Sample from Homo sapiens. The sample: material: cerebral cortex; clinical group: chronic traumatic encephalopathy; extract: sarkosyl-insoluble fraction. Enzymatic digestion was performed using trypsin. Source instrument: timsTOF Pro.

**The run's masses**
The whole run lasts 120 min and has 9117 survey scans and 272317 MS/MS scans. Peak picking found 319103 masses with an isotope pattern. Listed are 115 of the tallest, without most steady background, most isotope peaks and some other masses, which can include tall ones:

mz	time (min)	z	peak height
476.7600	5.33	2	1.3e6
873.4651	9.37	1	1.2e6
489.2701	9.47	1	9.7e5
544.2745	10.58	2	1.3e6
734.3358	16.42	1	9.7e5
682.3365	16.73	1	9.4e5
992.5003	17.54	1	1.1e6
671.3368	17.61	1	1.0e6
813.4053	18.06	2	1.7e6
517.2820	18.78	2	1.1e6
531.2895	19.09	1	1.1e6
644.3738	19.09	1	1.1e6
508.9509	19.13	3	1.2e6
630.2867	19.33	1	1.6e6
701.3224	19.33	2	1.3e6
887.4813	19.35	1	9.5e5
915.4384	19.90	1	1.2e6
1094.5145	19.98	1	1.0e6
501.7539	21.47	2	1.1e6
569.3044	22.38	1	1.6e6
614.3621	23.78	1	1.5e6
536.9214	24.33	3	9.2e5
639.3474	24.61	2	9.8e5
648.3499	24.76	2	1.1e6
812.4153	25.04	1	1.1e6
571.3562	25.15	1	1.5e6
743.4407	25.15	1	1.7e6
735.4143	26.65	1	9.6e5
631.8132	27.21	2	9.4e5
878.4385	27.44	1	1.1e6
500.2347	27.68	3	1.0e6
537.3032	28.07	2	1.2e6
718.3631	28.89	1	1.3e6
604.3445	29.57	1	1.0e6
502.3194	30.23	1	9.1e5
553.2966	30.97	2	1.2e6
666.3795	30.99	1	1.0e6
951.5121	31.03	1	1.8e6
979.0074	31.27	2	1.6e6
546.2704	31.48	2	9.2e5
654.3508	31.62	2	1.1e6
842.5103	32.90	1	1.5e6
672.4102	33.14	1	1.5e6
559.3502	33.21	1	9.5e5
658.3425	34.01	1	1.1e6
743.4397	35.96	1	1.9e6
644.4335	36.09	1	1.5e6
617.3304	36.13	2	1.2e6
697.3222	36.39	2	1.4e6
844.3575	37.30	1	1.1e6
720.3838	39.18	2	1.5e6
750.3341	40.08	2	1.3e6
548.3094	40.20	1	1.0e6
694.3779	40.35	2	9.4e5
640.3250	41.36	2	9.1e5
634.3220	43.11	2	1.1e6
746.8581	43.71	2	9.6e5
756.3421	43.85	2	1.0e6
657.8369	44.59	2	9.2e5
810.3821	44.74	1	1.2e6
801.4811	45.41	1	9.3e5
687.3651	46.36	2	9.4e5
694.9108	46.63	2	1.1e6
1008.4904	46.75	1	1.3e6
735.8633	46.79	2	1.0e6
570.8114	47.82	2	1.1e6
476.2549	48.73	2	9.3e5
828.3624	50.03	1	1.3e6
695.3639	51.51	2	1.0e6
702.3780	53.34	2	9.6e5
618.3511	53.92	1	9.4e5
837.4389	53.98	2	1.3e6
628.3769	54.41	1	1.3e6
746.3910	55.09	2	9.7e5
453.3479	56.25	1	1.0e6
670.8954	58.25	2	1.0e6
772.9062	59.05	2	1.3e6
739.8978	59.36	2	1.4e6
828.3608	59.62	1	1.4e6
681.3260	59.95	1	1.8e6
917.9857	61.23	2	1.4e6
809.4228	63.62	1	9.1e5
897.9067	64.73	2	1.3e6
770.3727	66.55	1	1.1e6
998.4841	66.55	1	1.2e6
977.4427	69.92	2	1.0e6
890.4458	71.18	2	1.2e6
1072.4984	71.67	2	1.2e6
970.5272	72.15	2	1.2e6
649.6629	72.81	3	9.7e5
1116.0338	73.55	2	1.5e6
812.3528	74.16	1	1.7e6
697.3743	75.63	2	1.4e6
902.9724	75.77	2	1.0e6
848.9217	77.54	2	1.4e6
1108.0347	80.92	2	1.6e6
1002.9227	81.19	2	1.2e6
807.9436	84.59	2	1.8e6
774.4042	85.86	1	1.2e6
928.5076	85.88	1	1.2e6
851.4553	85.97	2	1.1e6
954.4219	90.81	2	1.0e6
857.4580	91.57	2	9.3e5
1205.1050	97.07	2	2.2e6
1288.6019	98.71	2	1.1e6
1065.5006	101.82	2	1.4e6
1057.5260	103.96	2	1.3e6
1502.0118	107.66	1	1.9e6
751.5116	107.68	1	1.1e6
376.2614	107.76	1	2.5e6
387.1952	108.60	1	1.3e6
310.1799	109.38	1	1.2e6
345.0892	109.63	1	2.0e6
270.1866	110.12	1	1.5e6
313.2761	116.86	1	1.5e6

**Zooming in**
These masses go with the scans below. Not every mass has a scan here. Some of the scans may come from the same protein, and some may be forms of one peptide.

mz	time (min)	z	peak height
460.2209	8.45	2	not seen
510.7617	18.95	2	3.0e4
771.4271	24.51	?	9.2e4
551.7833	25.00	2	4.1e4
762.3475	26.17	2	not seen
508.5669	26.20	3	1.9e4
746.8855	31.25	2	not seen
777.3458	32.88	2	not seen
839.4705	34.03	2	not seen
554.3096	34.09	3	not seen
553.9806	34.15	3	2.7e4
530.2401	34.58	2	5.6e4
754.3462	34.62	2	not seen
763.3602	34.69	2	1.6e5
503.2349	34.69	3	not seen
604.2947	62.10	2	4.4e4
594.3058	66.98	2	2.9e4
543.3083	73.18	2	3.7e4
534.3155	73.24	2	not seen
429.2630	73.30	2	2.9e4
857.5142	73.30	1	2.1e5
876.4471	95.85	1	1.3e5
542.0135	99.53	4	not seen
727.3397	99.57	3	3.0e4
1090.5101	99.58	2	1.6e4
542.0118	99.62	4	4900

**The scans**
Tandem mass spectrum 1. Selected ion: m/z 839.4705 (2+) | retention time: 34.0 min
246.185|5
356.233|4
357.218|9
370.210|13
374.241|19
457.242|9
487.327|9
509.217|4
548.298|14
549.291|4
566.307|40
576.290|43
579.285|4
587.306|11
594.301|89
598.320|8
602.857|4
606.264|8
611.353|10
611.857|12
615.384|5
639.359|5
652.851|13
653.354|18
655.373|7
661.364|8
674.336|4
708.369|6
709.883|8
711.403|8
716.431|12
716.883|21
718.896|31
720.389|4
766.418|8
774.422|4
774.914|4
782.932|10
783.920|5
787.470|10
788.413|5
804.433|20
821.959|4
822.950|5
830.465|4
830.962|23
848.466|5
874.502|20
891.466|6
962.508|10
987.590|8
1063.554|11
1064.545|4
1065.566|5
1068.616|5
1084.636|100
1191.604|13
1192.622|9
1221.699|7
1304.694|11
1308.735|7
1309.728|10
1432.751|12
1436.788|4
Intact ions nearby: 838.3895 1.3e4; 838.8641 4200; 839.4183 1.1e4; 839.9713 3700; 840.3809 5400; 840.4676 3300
Peak assignments:
- 246.19: y2+ +VK
- 374.24: y3+ +Q
- 487.33: y4+ +I
- 615.38: y5+ +Q
- 716.43: y6+ +T
- 787.47: y7+ +A
- 874.50: y8+ +S
- 987.59: y9+ +L
- 1084.64: y10+ +P
- 1221.70: y11+ +H
- 611.35: y11++
- 1308.74: y12+ +S
- 1436.79: y13+ +Q
- 718.90: y13++
- 782.93: y14++ +Q
- 370.21: b3+ +LQQ
- 457.24: b4+ +S
- 594.30: b5+ +H
- 804.43: b7+ +PL
- 891.47: b8+ +S
- 962.51: b9+ +A
- 1063.55: b10+ +T
- 1191.60: b11+ +Q
- 1304.69: b12+ +I
- 652.85: b12++
- 1432.75: b13+ +Q
- 716.88: b13++
- 766.42: b14++ +V
- 357.22: y3-NH3+
- 774.42: y14-NH3++
- 576.29: b5-H2O+
- 674.34: b6-NH3+
- 587.31: b11-H2O++
- 708.37: b13-NH3++
- 566.31: a5+
- 830.47: p-H2O++
- 830.96: p-NH3++
- 598.32: internal PLSATQ
- 611.86: y11++ isotope
- 653.35: b12++ isotope
- 1309.73: y12+ isotope
Peptide matches:
  LQQSHPLSATQIQVK: secure
Protein: Spectrin alpha chain, non-erythrocytic 1 (SPTAN1, Q13813)

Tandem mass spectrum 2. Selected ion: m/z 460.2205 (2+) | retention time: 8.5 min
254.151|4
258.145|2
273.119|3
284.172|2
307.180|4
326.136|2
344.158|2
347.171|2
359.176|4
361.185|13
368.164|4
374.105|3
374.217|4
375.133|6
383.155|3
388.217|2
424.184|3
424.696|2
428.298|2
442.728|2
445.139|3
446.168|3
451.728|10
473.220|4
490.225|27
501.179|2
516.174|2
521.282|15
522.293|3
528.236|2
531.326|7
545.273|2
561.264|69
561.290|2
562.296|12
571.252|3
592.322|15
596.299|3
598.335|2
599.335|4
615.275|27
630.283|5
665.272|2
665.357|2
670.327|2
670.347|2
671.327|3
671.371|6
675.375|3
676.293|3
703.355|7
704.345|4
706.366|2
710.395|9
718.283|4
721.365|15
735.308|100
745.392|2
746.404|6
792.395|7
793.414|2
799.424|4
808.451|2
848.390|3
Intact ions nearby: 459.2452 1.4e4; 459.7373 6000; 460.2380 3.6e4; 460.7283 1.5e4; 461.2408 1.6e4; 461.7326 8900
Peak assignments:
- 361.19: y3+ +ADR
- 490.23: y4+ +E
- 561.26: y5+ +A
- 735.31: y6+ +C[Propionamide]
- 368.16: y6++
- 848.39: y7+ +L
- 424.70: y7++
- 359.18: b3+ +ALC[Propionamide]
- 630.28: b6+ +AEA
- 273.12: y2-NH3+
- 344.16: y3-NH3+
- 718.28: y6-NH3+
- 375.13: internal C[Propionamide]AE
- 446.17: internal C[Propionamide]AEA
Peptide matches:
  ALC[Propionamide]AEADR: secure
Protein: Spectrin alpha chain, non-erythrocytic 1 (SPTAN1, Q13813)

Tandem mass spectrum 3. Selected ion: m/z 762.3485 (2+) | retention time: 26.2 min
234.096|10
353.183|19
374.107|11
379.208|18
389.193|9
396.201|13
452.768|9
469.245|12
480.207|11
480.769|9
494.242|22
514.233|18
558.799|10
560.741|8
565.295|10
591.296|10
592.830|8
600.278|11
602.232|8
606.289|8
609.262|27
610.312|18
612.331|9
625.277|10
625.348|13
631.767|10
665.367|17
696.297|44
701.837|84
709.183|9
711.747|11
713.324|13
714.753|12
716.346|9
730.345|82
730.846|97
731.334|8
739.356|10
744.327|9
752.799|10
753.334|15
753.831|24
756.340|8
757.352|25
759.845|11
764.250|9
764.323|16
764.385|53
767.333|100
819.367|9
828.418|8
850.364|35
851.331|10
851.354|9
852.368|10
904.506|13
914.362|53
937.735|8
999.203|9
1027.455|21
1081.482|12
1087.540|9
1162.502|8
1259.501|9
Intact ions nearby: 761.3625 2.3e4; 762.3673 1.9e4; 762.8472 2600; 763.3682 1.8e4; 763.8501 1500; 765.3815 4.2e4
Peak assignments: no ion series assigned
Peptide matches: unidentified

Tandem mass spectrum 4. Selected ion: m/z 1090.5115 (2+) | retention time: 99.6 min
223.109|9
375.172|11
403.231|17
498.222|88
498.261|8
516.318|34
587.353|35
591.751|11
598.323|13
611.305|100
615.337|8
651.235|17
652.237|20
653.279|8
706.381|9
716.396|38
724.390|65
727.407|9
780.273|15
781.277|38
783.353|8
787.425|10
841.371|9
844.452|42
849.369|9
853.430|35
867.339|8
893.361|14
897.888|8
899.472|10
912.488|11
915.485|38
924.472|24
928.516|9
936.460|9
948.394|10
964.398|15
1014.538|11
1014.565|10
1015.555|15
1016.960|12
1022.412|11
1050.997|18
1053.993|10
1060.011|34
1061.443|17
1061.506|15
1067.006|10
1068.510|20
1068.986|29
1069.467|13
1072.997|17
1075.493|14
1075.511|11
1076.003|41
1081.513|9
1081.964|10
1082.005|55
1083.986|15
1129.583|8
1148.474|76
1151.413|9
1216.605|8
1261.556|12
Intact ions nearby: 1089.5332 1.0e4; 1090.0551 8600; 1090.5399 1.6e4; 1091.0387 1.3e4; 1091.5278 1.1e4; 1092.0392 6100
Peak assignments:
- 403.23: y3+ +LDR
- 516.32: y4+ +L
- 587.35: y5+ +A
- 716.40: y6+ +E
- 787.43: y7+ +A
- 844.45: y8+ +G
- 915.49: y9+ +A
- 1014.57: y10+ +V
- 1129.58: y11+ +D
- 1216.61: y12+ +S
- 849.37: y16++
- 651.24: b6+
- 780.27: b7+ +E
- 893.36: b8+ +L
- 964.40: b9+ +A
- 1081.51: p-H2O++
- 1082.01: p-NH3++
Peptide matches:
  ALINADELASDVAGAEALLDR and an iron(III) ion in place of three protons (+52.911 Da), position not fixed by the fragments: probable
Protein: Spectrin alpha chain, non-erythrocytic 1 (SPTAN1, Q13813)

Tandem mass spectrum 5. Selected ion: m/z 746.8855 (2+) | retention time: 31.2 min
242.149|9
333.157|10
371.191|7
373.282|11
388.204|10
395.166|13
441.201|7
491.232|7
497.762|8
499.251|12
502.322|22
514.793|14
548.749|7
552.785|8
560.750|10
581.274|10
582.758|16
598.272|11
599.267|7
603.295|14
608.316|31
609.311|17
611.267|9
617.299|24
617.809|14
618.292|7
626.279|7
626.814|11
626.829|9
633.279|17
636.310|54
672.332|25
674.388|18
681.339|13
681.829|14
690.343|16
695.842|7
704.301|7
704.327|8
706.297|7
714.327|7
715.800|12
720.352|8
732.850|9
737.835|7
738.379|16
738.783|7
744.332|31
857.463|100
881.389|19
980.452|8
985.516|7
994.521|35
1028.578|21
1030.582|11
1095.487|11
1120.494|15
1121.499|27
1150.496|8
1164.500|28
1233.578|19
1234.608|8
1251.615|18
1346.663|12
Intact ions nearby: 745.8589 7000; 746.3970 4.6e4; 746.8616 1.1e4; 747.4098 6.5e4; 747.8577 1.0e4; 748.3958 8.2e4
Peak assignments:
- 373.28: y3+ +LIK
- 502.32: y4+ +E
- 857.46: y7+ +PEE
- 994.52: y8+ +H
- 497.76: y8++
- 1251.62: y10+ +EQ
- 690.34: y11++ +Q
- 242.15: b2+ +IQ
- 371.19: b3+ +E
- 499.25: b4+ +Q
- 636.31: b5+ +H
- 1120.49: b9+
- 560.75: b9++
- 1233.58: b10+ +L
- 617.30: b10++
- 1346.66: b11+ +I
- 552.79: y9-H2O++
- 1234.61: y10-NH3+
- 617.81: y10-NH3++
- 681.34: y11-H2O++
- 681.83: y11-NH3++
- 618.29: b5-H2O+
- 608.32: a5+
- 738.38: p-NH3++
- 395.17: internal EQH
- 598.27: internal PEEEL
Peptide matches:
  IQEQHPEEELIK: secure
Protein: Spectrin alpha chain, non-erythrocytic 1 (SPTAN1, Q13813)

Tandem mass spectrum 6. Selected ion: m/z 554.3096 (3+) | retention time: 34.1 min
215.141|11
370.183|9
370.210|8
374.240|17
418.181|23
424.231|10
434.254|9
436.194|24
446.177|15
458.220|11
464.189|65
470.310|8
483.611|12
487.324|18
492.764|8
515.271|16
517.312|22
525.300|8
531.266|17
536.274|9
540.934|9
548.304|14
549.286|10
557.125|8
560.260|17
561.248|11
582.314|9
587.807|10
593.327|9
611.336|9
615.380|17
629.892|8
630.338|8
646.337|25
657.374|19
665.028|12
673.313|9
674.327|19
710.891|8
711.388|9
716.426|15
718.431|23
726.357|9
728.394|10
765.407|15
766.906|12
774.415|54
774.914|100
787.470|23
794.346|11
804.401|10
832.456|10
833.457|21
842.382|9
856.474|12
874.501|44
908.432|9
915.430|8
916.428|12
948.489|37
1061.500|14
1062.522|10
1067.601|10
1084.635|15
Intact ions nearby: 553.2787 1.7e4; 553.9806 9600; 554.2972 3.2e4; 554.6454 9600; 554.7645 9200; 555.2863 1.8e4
Peak assignments:
- 374.24: y3+ +QVK
- 487.32: y4+ +I
- 615.38: y5+ +Q
- 716.43: y6+ +T
- 787.47: y7+ +A
- 874.50: y8+ +S
- 1084.64: y10+ +PL
- 774.42: y14++
- 674.33: b6+
- 1067.60: y10-NH3+
- 765.41: y14-H2O++
- 548.30: p-H2O+++
- 370.21: internal QIQ
- 464.19: internal QQ[Ammonia-loss]SH
- 774.91: y14++ isotope
Peptide matches:
  LQQ[Ammonia-loss]SHPLSATQIQVK: outside chance
  LQ[Ammonia-loss]QSHPLSATQIQVK: outside chance
Protein: Spectrin alpha chain, non-erythrocytic 1 (SPTAN1, Q13813), if the peptide is right

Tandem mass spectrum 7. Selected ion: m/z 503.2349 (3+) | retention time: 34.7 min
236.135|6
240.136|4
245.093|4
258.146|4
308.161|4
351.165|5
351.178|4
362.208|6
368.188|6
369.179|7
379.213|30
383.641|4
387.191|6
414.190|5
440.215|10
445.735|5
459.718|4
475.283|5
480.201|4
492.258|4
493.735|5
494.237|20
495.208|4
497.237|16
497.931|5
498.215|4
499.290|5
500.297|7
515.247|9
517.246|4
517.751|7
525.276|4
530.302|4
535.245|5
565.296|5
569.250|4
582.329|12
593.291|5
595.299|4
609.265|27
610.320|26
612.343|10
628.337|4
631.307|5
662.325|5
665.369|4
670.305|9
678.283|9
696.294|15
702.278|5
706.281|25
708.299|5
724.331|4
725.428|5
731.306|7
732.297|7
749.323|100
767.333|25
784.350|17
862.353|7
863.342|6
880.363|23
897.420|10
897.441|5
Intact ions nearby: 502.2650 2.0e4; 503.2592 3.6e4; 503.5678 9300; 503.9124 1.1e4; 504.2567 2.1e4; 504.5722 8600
Peak assignments: no ion series assigned
Peptide matches: no reliable match

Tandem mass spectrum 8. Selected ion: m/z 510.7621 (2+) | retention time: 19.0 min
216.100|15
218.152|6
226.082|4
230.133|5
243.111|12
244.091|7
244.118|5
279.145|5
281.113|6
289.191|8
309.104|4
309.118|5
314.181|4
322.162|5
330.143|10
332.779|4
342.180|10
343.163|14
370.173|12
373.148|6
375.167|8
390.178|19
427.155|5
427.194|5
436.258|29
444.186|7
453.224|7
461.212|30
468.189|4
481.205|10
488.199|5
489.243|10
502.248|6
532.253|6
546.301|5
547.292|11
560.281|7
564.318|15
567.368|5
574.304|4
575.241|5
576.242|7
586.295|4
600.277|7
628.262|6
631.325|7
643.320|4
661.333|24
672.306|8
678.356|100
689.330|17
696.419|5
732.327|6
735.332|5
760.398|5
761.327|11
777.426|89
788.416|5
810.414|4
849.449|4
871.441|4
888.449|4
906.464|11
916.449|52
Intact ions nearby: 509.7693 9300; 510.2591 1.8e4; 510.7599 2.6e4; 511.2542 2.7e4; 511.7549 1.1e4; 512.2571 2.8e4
Peak assignments:
- 218.15: y2+ +AK
- 289.19: y3+ +A
- 436.26: y4+ +F
- 564.32: y5+ +Q
- 678.36: y6+ +N
- 777.43: y7+ +V
- 906.46: y8+ +E
- 244.09: b2+ +NE
- 343.16: b3+ +V
- 732.33: b6+ +NQF
- 547.29: y5-NH3+
- 661.33: y6-NH3+
- 760.40: y7-NH3+
- 888.45: y8-H2O+
- 226.08: b2-H2O+
- 216.10: a2+
- 502.25: p-NH3++
- 243.11: internal NQ
- 342.18: internal VNQ
- 390.18: internal NQF
- 461.21: internal NQFA
- 489.24: internal VNQF
Peptide matches:
  NEVNQFAAK: secure
Protein: Spectrin alpha chain, non-erythrocytic 1 (SPTAN1, Q13813)

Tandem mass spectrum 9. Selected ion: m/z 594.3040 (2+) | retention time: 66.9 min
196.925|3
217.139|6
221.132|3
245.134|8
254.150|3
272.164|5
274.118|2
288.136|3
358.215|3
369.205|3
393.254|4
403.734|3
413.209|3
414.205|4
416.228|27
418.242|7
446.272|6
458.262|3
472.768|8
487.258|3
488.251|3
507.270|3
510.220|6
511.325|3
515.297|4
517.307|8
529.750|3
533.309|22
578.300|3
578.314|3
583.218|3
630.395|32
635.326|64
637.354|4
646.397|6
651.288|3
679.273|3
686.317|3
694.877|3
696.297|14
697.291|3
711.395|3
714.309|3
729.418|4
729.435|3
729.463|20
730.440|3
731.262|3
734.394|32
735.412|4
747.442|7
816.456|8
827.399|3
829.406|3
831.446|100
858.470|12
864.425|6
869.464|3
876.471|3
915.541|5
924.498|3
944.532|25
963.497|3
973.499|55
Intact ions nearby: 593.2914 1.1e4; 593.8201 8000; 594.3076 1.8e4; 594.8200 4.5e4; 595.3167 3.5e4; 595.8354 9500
Peak assignments:
- 446.27: y3+ +WIK
- 533.31: y4+ +S
- 646.40: y5+ +I
- 747.44: y6+ +T
- 858.47: y7+ +E[Dehydrated]
- 973.50: y8+ +D
- 487.26: y8++
- 515.30: y4-H2O+
- 729.44: y6-H2O+
Peptide matches:
  DVDE[Dehydrated]TISWIK: uncertain
  DVD[Dehydrated]ETISWIK: uncertain
Protein: Spectrin alpha chain, non-erythrocytic 1 (SPTAN1, Q13813)

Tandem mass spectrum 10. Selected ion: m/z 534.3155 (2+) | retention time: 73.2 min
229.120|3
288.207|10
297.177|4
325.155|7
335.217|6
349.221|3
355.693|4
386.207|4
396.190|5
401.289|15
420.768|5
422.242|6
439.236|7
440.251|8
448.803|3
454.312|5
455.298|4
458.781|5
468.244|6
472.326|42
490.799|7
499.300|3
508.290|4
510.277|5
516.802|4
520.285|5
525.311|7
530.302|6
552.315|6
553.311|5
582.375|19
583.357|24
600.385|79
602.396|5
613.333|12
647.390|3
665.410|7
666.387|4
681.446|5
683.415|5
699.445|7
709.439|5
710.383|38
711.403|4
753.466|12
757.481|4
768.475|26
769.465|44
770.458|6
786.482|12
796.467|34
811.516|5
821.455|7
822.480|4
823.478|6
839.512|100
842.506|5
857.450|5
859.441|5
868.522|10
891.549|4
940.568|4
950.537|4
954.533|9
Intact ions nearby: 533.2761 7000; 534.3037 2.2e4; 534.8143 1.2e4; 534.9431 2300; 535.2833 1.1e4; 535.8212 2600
Peak assignments:
- 288.21: y2+ +LR
- 401.29: y3+ +L
- 472.33: y4+ +A
- 600.39: y5+ +Q
- 768.48: y7+ +S[Dehydrated]V
- 839.51: y8+ +A
- 229.12: b2+ +DL
- 468.24: b5+ +AS[Dehydrated]V
- 454.31: y4-H2O+
- 455.30: y4-NH3+
- 583.36: y5-NH3+
- 822.48: y8-NH3+
- 440.25: a5+
- 525.31: p-H2O++
Peptide matches:
  DLAS[Dehydrated]VQALLR: favoured
Protein: Spectrin alpha chain, non-erythrocytic 1 (SPTAN1, Q13813), if the peptide is right

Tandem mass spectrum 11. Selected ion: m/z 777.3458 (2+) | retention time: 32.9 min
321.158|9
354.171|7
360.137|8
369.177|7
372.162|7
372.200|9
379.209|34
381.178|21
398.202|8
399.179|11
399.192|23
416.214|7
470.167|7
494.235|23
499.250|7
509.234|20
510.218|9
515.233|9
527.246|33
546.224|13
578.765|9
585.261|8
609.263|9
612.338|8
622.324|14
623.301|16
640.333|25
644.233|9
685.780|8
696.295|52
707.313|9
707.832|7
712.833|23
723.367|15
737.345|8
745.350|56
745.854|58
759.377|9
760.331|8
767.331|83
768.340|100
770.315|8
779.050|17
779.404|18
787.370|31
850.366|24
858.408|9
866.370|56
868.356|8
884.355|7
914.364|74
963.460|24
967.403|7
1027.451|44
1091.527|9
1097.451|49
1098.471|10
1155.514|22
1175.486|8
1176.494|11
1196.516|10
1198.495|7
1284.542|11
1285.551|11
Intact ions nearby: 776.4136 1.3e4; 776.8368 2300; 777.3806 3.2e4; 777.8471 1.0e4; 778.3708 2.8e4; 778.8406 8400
Peak assignments: no ion series assigned
Peptide matches: unknown

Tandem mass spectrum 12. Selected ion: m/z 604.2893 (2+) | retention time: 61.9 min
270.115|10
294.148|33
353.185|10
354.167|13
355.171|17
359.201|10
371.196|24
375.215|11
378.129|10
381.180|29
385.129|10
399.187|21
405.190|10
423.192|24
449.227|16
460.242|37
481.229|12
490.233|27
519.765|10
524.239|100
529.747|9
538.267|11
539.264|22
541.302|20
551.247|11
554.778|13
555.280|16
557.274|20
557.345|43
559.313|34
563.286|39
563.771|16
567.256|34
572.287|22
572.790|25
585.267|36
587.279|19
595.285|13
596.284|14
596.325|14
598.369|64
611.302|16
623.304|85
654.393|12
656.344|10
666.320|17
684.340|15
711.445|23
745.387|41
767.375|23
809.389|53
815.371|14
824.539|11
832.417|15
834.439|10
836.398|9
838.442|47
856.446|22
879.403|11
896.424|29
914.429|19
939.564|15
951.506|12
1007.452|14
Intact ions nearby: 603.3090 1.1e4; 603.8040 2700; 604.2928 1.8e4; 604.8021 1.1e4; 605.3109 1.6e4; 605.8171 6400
Peak assignments:
- 294.15: y2+ +M[Oxidation]K
- 423.19: y3+ +E
- 524.24: y4+ +T
- 623.30: y5+ +V
- 809.39: y6+ +W
- 896.42: y7+ +S
- 490.23: y8++ +T[Dehydrated]
- 399.19: b4+
- 585.27: b5+ +W
- 684.34: b6+ +V
- 914.43: b8+ +TE
- 460.24: y4-CH4SO+
- 559.31: y5-CH4SO+
- 745.39: y6-CH4SO+
- 832.42: y7-CH4SO+
- 879.40: y7-NH3+
- 481.23: y8-H2O++
- 538.27: y9-NH3++
- 381.18: b4-H2O+
- 567.26: b5-H2O+
- 666.32: b6-H2O+
- 767.38: b7-H2O+
- 371.20: a4+
- 557.27: a5+
- 656.34: a6+
- 572.29: p-CH4SO++
- 595.29: p-H2O++
- 572.79: p-CH4SO++ isotope
Peptide matches:
  DLT[Dehydrated]SWVTEM[Oxidation]K: favoured
  D[Dehydrated]LTSWVTEM[Oxidation]K: outside chance
Protein: Spectrin alpha chain, non-erythrocytic 1 (SPTAN1, Q13813)

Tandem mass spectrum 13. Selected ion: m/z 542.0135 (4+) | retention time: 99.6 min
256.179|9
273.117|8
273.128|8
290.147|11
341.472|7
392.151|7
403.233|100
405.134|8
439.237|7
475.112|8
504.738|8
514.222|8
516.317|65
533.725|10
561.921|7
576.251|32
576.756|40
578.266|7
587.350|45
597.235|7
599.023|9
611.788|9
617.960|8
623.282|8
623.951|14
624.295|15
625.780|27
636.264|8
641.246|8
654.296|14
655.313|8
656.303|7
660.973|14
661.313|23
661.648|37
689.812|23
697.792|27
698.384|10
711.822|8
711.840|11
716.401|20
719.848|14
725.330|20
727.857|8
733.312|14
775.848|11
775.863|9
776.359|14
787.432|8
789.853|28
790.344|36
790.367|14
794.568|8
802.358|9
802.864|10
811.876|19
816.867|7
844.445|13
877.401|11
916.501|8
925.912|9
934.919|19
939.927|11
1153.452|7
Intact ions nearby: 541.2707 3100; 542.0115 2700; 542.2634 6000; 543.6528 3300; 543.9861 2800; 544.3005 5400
Peak assignments:
- 290.15: y2+ +DR
- 403.23: y3+ +L
- 516.32: y4+ +L
- 587.35: y5+ +A
- 716.40: y6+ +E
- 787.43: y7+ +A
- 844.45: y8+ +G
- 719.85: y14++
- 877.40: y17++ +ADE
- 273.12: y2-NH3+
- 698.38: y6-H2O+
- 654.30: y13-H2O++
- 775.85: y15-NH3++
- 925.91: y18-NH3++
Peptide matches:
  ALINADELASDVAGAEALLDR with a calcium ion in place of two protons (+37.947 Da); the site is not settled: uncertain
Protein: Spectrin alpha chain, non-erythrocytic 1 (SPTAN1, Q13813), if the peptide is right

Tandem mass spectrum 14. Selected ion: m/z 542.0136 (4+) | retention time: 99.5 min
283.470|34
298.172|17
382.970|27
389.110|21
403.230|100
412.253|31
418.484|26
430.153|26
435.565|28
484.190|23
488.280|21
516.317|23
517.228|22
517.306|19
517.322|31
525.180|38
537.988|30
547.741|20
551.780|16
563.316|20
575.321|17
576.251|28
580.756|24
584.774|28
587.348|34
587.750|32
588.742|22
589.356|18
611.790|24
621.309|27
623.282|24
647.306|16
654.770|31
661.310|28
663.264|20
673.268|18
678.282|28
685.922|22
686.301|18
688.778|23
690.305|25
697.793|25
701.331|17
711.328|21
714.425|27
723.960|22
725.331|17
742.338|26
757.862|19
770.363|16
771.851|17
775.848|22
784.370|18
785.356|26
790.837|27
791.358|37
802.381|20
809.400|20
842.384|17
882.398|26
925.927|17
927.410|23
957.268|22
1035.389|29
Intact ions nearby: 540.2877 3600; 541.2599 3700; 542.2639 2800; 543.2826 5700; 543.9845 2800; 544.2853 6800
Peak assignments:
- 403.23: y3+ +LDR
- 516.32: y4+ +L
- 587.35: y5+ +A
- 784.37: y15++
- 412.25: b4+
- 775.85: y15-NH3++
Peptide matches:
  ALINADELASDVAGAEALLDR plus a calcium ion in place of two protons (+37.947 Da), site not determined: uncertain
Protein: Spectrin alpha chain, non-erythrocytic 1 (SPTAN1, Q13813), if the peptide is right

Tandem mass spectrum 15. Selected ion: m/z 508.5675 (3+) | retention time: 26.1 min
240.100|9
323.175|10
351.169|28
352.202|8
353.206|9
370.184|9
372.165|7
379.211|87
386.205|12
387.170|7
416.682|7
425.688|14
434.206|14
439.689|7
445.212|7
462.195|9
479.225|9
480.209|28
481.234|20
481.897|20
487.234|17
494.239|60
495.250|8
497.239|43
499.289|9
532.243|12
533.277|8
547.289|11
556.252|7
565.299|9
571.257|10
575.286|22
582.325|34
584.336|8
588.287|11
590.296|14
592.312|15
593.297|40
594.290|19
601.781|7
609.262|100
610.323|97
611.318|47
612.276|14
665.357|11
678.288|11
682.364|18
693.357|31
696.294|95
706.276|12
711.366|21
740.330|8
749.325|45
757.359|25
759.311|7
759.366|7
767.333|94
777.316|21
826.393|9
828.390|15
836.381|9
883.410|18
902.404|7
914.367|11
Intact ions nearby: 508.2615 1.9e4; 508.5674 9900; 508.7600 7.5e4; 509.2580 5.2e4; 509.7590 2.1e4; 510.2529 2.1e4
Peak assignments:
- 379.21: y3+ +FGR
- 494.24: y4+ +D
- 609.26: y5+ +D
- 696.29: y6+ +S
- 767.33: y7+ +A
- 914.37: y8+ +M[Oxidation]
- 497.24: b4+
- 610.32: b5+ +L
- 757.36: b6+ +M[Oxidation]
- 828.39: b7+ +A
- 678.29: y6-H2O+
- 749.33: y7-H2O+
- 351.17: b3-H2O+
- 479.23: b4-H2O+
- 480.21: b4-NH3+
- 592.31: b5-H2O+
- 593.30: b5-NH3+
- 693.36: b6-CH4SO+
- 740.33: b6-NH3+
- 582.33: a5+
- 487.23: p-CH4SO+++
- 386.21: internal KEQ
- 499.29: internal KEQL
Peptide matches:
  [Glu->pyro-Glu]-EKEQLM[Oxidation]ASDDFGR: favoured
Protein: Spectrin alpha chain, non-erythrocytic 1 (SPTAN1, Q13813), if the peptide is right

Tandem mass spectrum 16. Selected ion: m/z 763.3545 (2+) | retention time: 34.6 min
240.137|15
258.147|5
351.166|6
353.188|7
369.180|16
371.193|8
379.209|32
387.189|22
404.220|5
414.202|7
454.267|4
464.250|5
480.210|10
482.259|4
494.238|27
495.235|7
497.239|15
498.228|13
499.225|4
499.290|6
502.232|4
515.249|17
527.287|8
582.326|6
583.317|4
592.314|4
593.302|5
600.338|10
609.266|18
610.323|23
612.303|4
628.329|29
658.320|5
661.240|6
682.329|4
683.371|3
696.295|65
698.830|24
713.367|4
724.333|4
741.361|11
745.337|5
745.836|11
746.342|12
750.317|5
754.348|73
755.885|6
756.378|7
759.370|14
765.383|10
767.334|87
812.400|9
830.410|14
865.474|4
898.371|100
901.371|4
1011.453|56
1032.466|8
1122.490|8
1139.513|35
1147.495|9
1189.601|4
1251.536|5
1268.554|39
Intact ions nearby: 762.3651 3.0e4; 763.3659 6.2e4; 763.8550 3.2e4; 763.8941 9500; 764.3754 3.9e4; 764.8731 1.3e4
Peak assignments:
- 379.21: y3+ +FGR
- 494.24: y4+ +D
- 609.27: y5+ +D
- 696.30: y6+ +S
- 767.33: y7+ +A
- 898.37: y8+ +M
- 1011.45: y9+ +L
- 1139.51: y10+ +Q
- 1268.55: y11+ +E
- 698.83: y12++ +K
- 258.15: b2+ +EK
- 387.19: b3+ +E
- 515.25: b4+ +Q
- 628.33: b5+ +L
- 759.37: b6+ +M
- 830.41: b7+ +A
- 1032.47: b9+ +SD
- 1147.50: b10+ +D
- 750.32: y7-NH3+
- 1122.49: y10-NH3+
- 1251.54: y11-NH3+
- 240.14: b2-H2O+
- 369.18: b3-H2O+
- 497.24: b4-H2O+
- 498.23: b4-NH3+
- 610.32: b5-H2O+
- 741.36: b6-H2O+
- 812.40: b7-H2O+
- 600.34: a5+
- 754.35: p-H2O++
- 371.19: internal EQL
- 499.29: internal KEQL
- 502.23: internal EQLM
Peptide matches:
  EKEQLMASDDFGR: secure
Protein: Spectrin alpha chain, non-erythrocytic 1 (SPTAN1, Q13813)

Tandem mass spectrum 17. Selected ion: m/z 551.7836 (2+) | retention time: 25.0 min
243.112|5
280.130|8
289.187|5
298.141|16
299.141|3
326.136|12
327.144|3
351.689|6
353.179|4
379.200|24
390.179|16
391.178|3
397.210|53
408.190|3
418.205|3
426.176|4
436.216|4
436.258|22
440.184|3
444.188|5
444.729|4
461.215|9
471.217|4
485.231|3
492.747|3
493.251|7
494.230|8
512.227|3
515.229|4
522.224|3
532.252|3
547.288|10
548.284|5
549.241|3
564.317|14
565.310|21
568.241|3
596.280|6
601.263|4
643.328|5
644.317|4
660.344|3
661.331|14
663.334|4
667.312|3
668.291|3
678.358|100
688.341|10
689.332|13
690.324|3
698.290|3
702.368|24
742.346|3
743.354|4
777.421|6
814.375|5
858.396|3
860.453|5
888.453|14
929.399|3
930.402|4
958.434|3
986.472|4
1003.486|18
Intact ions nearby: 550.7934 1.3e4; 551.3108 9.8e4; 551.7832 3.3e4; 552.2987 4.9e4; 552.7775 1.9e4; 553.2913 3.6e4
Relative to scan 8, this peptide measures about 82.04 Da heavier. The peaks in common include that scan's y3+, y4+, y5+, y6+ and y7+. Shifted by that mass: scan 8's b2+ to 326.14 (b3+ here), b6+ to 814.38 (b7+ here).
Peak assignments:
- 289.19: y3+ +AAK
- 436.26: y4+ +F
- 564.32: y5+ +Q
- 678.36: y6+ +N
- 777.42: y7+ +V
- 1003.49: y9+ +N[Ammonia-loss]E
- 326.14: b3+ +VN[Ammonia-loss]E
- 667.31: b6+ +VNQ
- 814.38: b7+ +F
- 547.29: y5-NH3+
- 661.33: y6-NH3+
- 888.45: y8-H2O+
- 444.73: y8-H2O++
- 986.47: y9-NH3+
- 522.22: b5-NH3+
- 298.14: a3+
- 390.18: internal NQF
- 461.22: internal NQFA
- 471.22: internal EVNQ
Peptide matches:
  VN[Ammonia-loss]EVNQFAAK: favoured
Protein: Spectrin alpha chain, non-erythrocytic 1 (SPTAN1, Q13813), if the peptide is right

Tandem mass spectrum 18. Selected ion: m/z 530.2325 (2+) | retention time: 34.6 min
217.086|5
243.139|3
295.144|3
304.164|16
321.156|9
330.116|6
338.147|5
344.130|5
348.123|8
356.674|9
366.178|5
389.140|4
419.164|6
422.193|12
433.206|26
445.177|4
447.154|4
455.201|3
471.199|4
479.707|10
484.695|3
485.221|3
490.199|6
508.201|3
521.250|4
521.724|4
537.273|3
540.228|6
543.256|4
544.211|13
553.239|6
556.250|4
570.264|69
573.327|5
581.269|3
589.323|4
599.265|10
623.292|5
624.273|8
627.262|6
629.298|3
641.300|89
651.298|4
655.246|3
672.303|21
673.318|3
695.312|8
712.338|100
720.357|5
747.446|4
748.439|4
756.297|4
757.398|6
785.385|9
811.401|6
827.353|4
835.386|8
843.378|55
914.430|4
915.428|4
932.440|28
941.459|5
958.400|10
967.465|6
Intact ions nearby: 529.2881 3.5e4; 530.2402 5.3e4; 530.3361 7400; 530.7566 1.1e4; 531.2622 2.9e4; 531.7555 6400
Peak assignments:
- 304.16: y2+ +ER
- 433.21: y3+ +E
- 570.26: y4+ +H
- 641.30: y5+ +A
- 321.16: y5++
- 712.34: y6+ +A
- 356.67: y6++
- 843.38: y7+ +M
- 422.19: y7++
- 958.40: y8+ +D
- 479.71: y8++
- 217.09: b2+ +TD
- 348.12: b3+ +M
- 419.16: b4+ +A
- 490.20: b5+ +A
- 627.26: b6+ +H
- 756.30: b7+ +E
- 553.24: y4-NH3+
- 623.29: y5-H2O+
- 624.27: y5-NH3+
- 695.31: y6-NH3+
- 471.20: y8-NH3++
- 330.12: b3-H2O+
- 599.27: a6+
- 521.72: p-NH3++
- 338.15: internal AHE
Peptide matches:
  TDMAAHEER: secure
Protein: Spectrin alpha chain, non-erythrocytic 1 (SPTAN1, Q13813)

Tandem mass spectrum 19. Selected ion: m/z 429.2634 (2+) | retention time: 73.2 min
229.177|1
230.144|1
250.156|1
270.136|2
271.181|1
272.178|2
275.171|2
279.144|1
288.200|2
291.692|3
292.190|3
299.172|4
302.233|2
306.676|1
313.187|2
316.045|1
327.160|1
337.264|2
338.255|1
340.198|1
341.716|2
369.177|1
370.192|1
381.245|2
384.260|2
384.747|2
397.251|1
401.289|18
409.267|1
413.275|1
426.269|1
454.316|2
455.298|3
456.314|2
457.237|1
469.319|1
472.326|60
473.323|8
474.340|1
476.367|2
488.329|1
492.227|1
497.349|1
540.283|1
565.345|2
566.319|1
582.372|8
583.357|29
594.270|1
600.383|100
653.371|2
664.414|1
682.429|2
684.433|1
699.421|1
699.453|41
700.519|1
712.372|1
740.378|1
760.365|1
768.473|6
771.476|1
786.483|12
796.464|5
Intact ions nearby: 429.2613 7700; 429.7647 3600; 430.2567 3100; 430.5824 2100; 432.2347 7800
Peak assignments:
- 288.20: y2+ +LR
- 401.29: y3+ +L
- 472.33: y4+ +A
- 600.38: y5+ +Q
- 699.45: y6+ +V
- 786.48: y7+ +S
- 457.24: b5+
- 271.18: y2-NH3+
- 384.26: y3-NH3+
- 454.32: y4-H2O+
- 455.30: y4-NH3+
- 583.36: y5-NH3+
- 682.43: y6-NH3+
- 341.72: y6-NH3++
- 768.47: y7-H2O+
- 384.75: y7-H2O++
- 369.18: b4-NH3+
- 299.17: internal VQA
- 313.19: internal QAL
- 426.27: internal QALL
Peptide matches:
  ASVQALLR: secure
Protein: Spectrin alpha chain, non-erythrocytic 1 (SPTAN1, Q13813)

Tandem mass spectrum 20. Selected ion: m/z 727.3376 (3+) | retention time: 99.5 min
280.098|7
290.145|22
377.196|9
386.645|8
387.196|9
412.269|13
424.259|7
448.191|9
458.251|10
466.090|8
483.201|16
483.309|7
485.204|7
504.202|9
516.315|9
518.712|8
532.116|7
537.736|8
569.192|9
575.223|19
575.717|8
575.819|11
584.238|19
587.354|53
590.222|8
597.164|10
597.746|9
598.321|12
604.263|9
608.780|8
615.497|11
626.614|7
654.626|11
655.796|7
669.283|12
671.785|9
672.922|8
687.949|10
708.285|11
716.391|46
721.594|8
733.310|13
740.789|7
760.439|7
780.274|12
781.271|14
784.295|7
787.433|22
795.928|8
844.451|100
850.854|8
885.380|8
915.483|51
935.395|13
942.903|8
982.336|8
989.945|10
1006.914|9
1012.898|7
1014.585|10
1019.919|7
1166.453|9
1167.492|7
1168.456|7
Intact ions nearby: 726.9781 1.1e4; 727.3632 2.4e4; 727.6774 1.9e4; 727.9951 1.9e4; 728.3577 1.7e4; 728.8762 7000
Peak assignments:
- 290.15: y2+ +DR
- 516.32: y4+ +LL
- 587.35: y5+ +A
- 716.39: y6+ +E
- 787.43: y7+ +A
- 844.45: y8+ +G
- 915.48: y9+ +A
- 458.25: y9++
- 598.32: b6+
- 1166.45: b11+
- 989.95: y19-NH3++
Peptide matches:
  ALINADELASDVAGAEALLDR and an iron(III) ion in place of three protons (+52.911 Da), position not fixed by the fragments: uncertain
Protein: Spectrin alpha chain, non-erythrocytic 1 (SPTAN1, Q13813), if the peptide is right

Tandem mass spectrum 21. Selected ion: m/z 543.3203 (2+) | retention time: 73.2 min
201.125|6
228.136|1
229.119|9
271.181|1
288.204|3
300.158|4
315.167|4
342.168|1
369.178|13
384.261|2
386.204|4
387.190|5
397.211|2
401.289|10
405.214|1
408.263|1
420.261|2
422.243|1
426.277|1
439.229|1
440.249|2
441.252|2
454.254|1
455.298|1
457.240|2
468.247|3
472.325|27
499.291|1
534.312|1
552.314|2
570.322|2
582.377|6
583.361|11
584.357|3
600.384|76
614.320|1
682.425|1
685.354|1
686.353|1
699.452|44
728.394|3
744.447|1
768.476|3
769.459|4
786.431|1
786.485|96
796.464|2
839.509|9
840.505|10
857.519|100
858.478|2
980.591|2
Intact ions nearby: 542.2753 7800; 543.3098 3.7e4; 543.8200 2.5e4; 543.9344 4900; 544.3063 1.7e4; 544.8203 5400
Against scan 19, the neutral mass is about 228.11 Da heavier. Recurring here: that scan's y2+, y3+, y4+, y5+, y6+ and y7+. Moved by the same mass: that scan's b5+ to 685.35 (b7+ here).
Peak assignments:
- 288.20: y2+ +LR
- 401.29: y3+ +L
- 472.33: y4+ +A
- 600.38: y5+ +Q
- 699.45: y6+ +V
- 786.49: y7+ +S
- 857.52: y8+ +A
- 229.12: b2+ +DL
- 300.16: b3+ +A
- 387.19: b4+ +S
- 614.32: b6+ +VQ
- 685.35: b7+ +A
- 271.18: y2-NH3+
- 384.26: y3-NH3+
- 455.30: y4-NH3+
- 583.36: y5-NH3+
- 682.43: y6-NH3+
- 768.48: y7-H2O+
- 769.46: y7-NH3+
- 839.51: y8-H2O+
- 840.51: y8-NH3+
- 420.26: y8-H2O++
- 369.18: b4-H2O+
- 468.25: b5-H2O+
- 201.13: a2+
- 534.31: p-H2O++
- 228.14: internal VQ
- 315.17: internal SVQ
- 386.20: internal ASVQ
Peptide matches:
  DLASVQALLR: secure
Protein: Spectrin alpha chain, non-erythrocytic 1 (SPTAN1, Q13813)

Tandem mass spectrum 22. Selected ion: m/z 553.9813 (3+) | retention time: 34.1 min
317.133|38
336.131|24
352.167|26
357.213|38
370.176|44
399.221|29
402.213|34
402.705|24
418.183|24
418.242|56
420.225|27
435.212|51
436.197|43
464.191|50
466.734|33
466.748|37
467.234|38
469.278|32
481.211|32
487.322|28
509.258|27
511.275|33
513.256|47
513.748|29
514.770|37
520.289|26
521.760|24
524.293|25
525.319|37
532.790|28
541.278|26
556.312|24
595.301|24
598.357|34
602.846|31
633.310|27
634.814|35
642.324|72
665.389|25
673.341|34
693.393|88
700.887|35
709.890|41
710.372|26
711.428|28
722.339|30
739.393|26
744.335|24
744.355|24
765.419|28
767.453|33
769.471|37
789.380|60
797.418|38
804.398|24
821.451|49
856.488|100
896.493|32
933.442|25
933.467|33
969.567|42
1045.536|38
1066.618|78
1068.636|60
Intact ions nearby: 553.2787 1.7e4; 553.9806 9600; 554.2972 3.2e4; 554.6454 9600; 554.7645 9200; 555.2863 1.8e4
Compared with scan 1, the neutral mass is about 18.00 Da lighter. Shared peaks include that scan's y4+. Moved by the same mass, divided by the ion's charge: that scan's b10+ to 1045.54, y8+ to 856.49, y9+ to 969.57, y10+ to 1066.62, y13++ to 709.89.
Peak assignments:
- 487.32: y4+
- 856.49: y8+
- 969.57: y9+ +L
- 1066.62: y10+ +P
- 709.89: y13++ +QSH
- 1045.54: b10+
- 357.21: y3-NH3+
- 598.36: y5-NH3+
- 700.89: y13-H2O++
- 673.34: b6-H2O+
- 469.28: internal QIQV
- 481.21: internal QQSH
Peptide matches:
  LQQSHPLSAT[Dehydrated]QIQVK: uncertain
  LQQSHPLS[Dehydrated]ATQIQVK: outside chance
Protein: Spectrin alpha chain, non-erythrocytic 1 (SPTAN1, Q13813)

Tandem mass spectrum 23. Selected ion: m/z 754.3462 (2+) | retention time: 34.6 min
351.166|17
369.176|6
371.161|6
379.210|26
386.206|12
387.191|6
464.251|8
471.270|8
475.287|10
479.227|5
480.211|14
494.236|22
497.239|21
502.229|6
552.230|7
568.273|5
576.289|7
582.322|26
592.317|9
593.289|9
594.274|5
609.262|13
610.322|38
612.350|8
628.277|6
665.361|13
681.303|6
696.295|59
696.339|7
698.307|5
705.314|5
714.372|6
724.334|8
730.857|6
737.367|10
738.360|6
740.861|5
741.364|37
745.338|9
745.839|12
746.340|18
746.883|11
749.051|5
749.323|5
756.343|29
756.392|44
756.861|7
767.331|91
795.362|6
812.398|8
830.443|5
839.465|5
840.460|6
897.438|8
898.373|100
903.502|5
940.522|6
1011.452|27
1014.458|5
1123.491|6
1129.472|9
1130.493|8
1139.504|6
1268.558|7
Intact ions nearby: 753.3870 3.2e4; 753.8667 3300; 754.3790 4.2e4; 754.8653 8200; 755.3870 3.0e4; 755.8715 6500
Against scan 16, this peptide measures about 18.02 Da lighter. The peaks in common include scan 16's y3+, y4+, y5+, y6+, y7+, y8+, y9+ and y11+. Moved by the same mass: that scan's b3+ to 369.18, b4+ to 497.24, b5+ to 610.32, b6+ to 741.36, b7+ to 812.40.
Peak assignments:
- 379.21: y3+ +FGR
- 494.24: y4+ +D
- 609.26: y5+ +D
- 696.30: y6+ +S
- 767.33: y7+ +A
- 898.37: y8+ +M
- 1011.45: y9+ +L
- 1268.56: y11+ +EQ
- 369.18: b3+ +[Glu->pyro-Glu]-EKE
- 497.24: b4+ +Q
- 610.32: b5+ +L
- 741.36: b6+ +M
- 812.40: b7+ +A
- 1014.46: b9+ +SD
- 1129.47: b10+ +D
- 749.32: y7-H2O+
- 351.17: b3-H2O+
- 479.23: b4-H2O+
- 480.21: b4-NH3+
- 593.29: b5-NH3+
- 724.33: b6-NH3+
- 582.32: a5+
- 745.34: p-H2O++
- 745.84: p-NH3++
- 386.21: internal KEQ
- 746.34: p-NH3++ isotope
Peptide matches:
  [Glu->pyro-Glu]-EKEQLMASDDFGR: favoured
Protein: Spectrin alpha chain, non-erythrocytic 1 (SPTAN1, Q13813), if the peptide is right

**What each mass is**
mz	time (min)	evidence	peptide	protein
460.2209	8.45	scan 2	ALC[Propionamide]AEADR	SPTAN1
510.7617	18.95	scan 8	NEVNQFAAK	SPTAN1
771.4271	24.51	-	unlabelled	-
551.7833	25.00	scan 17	VN[Ammonia-loss]EVNQFAAK (uncertain)	SPTAN1, if the peptide is right
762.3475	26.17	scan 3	unlabelled	-
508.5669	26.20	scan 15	[Glu->pyro-Glu]-EKEQLM[Oxidation]ASDDFGR (uncertain)	SPTAN1, if the peptide is right
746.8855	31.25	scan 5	IQEQHPEEELIK	SPTAN1
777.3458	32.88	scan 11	unlabelled	-
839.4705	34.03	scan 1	LQQSHPLSATQIQVK	SPTAN1
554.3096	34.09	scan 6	LQQ[Ammonia-loss]SHPLSATQIQVK (only a guess)	SPTAN1, if the peptide is right
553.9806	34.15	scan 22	LQQSHPLSAT[Dehydrated]QIQVK (site uncertain)	SPTAN1
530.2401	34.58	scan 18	TDMAAHEER	SPTAN1
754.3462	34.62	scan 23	[Glu->pyro-Glu]-EKEQLMASDDFGR (uncertain)	SPTAN1, if the peptide is right
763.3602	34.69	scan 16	EKEQLMASDDFGR	SPTAN1
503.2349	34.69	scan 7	unlabelled	-
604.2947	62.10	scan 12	DLT[Dehydrated]SWVTEM[Oxidation]K (site uncertain)	SPTAN1
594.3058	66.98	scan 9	DVDE[Dehydrated]TISWIK (site uncertain)	SPTAN1
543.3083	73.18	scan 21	DLASVQALLR	SPTAN1
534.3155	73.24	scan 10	DLAS[Dehydrated]VQALLR (uncertain)	SPTAN1, if the peptide is right
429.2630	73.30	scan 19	ASVQALLR	SPTAN1
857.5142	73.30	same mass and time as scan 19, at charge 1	ASVQALLR	SPTAN1
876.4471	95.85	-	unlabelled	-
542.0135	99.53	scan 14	ALINADELASDVAGAEALLDR plus a calcium ion in place of two protons (+37.947 Da), site not determined (only a guess)	SPTAN1, if the peptide is right
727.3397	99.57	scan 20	ALINADELASDVAGAEALLDR, carrying an iron(III) ion in place of three protons (+52.911 Da) at an undetermined site (only a guess)	SPTAN1, if the peptide is right
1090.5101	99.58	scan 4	ALINADELASDVAGAEALLDR with an iron(III) ion in place of three protons (+52.911 Da); the site is not settled	SPTAN1
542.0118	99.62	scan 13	ALINADELASDVAGAEALLDR with a calcium ion in place of two protons (+37.947 Da); the site is not settled (only a guess)	SPTAN1, if the peptide is right

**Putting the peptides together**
- Scans 1, 2, 4, 5, 8, 9, 12, 16, 18, 19, 21 and 22: 11 peptides of Spectrin alpha chain, non-erythrocytic 1 (SPTAN1, Q13813). These scans cover residues 196-204, 206-214, 216-227, 263-295, 313-335 and 372-402 of its 2472 residues. Scans 6, 10, 13, 14, 15, 17, 20 and 23 may belong here too.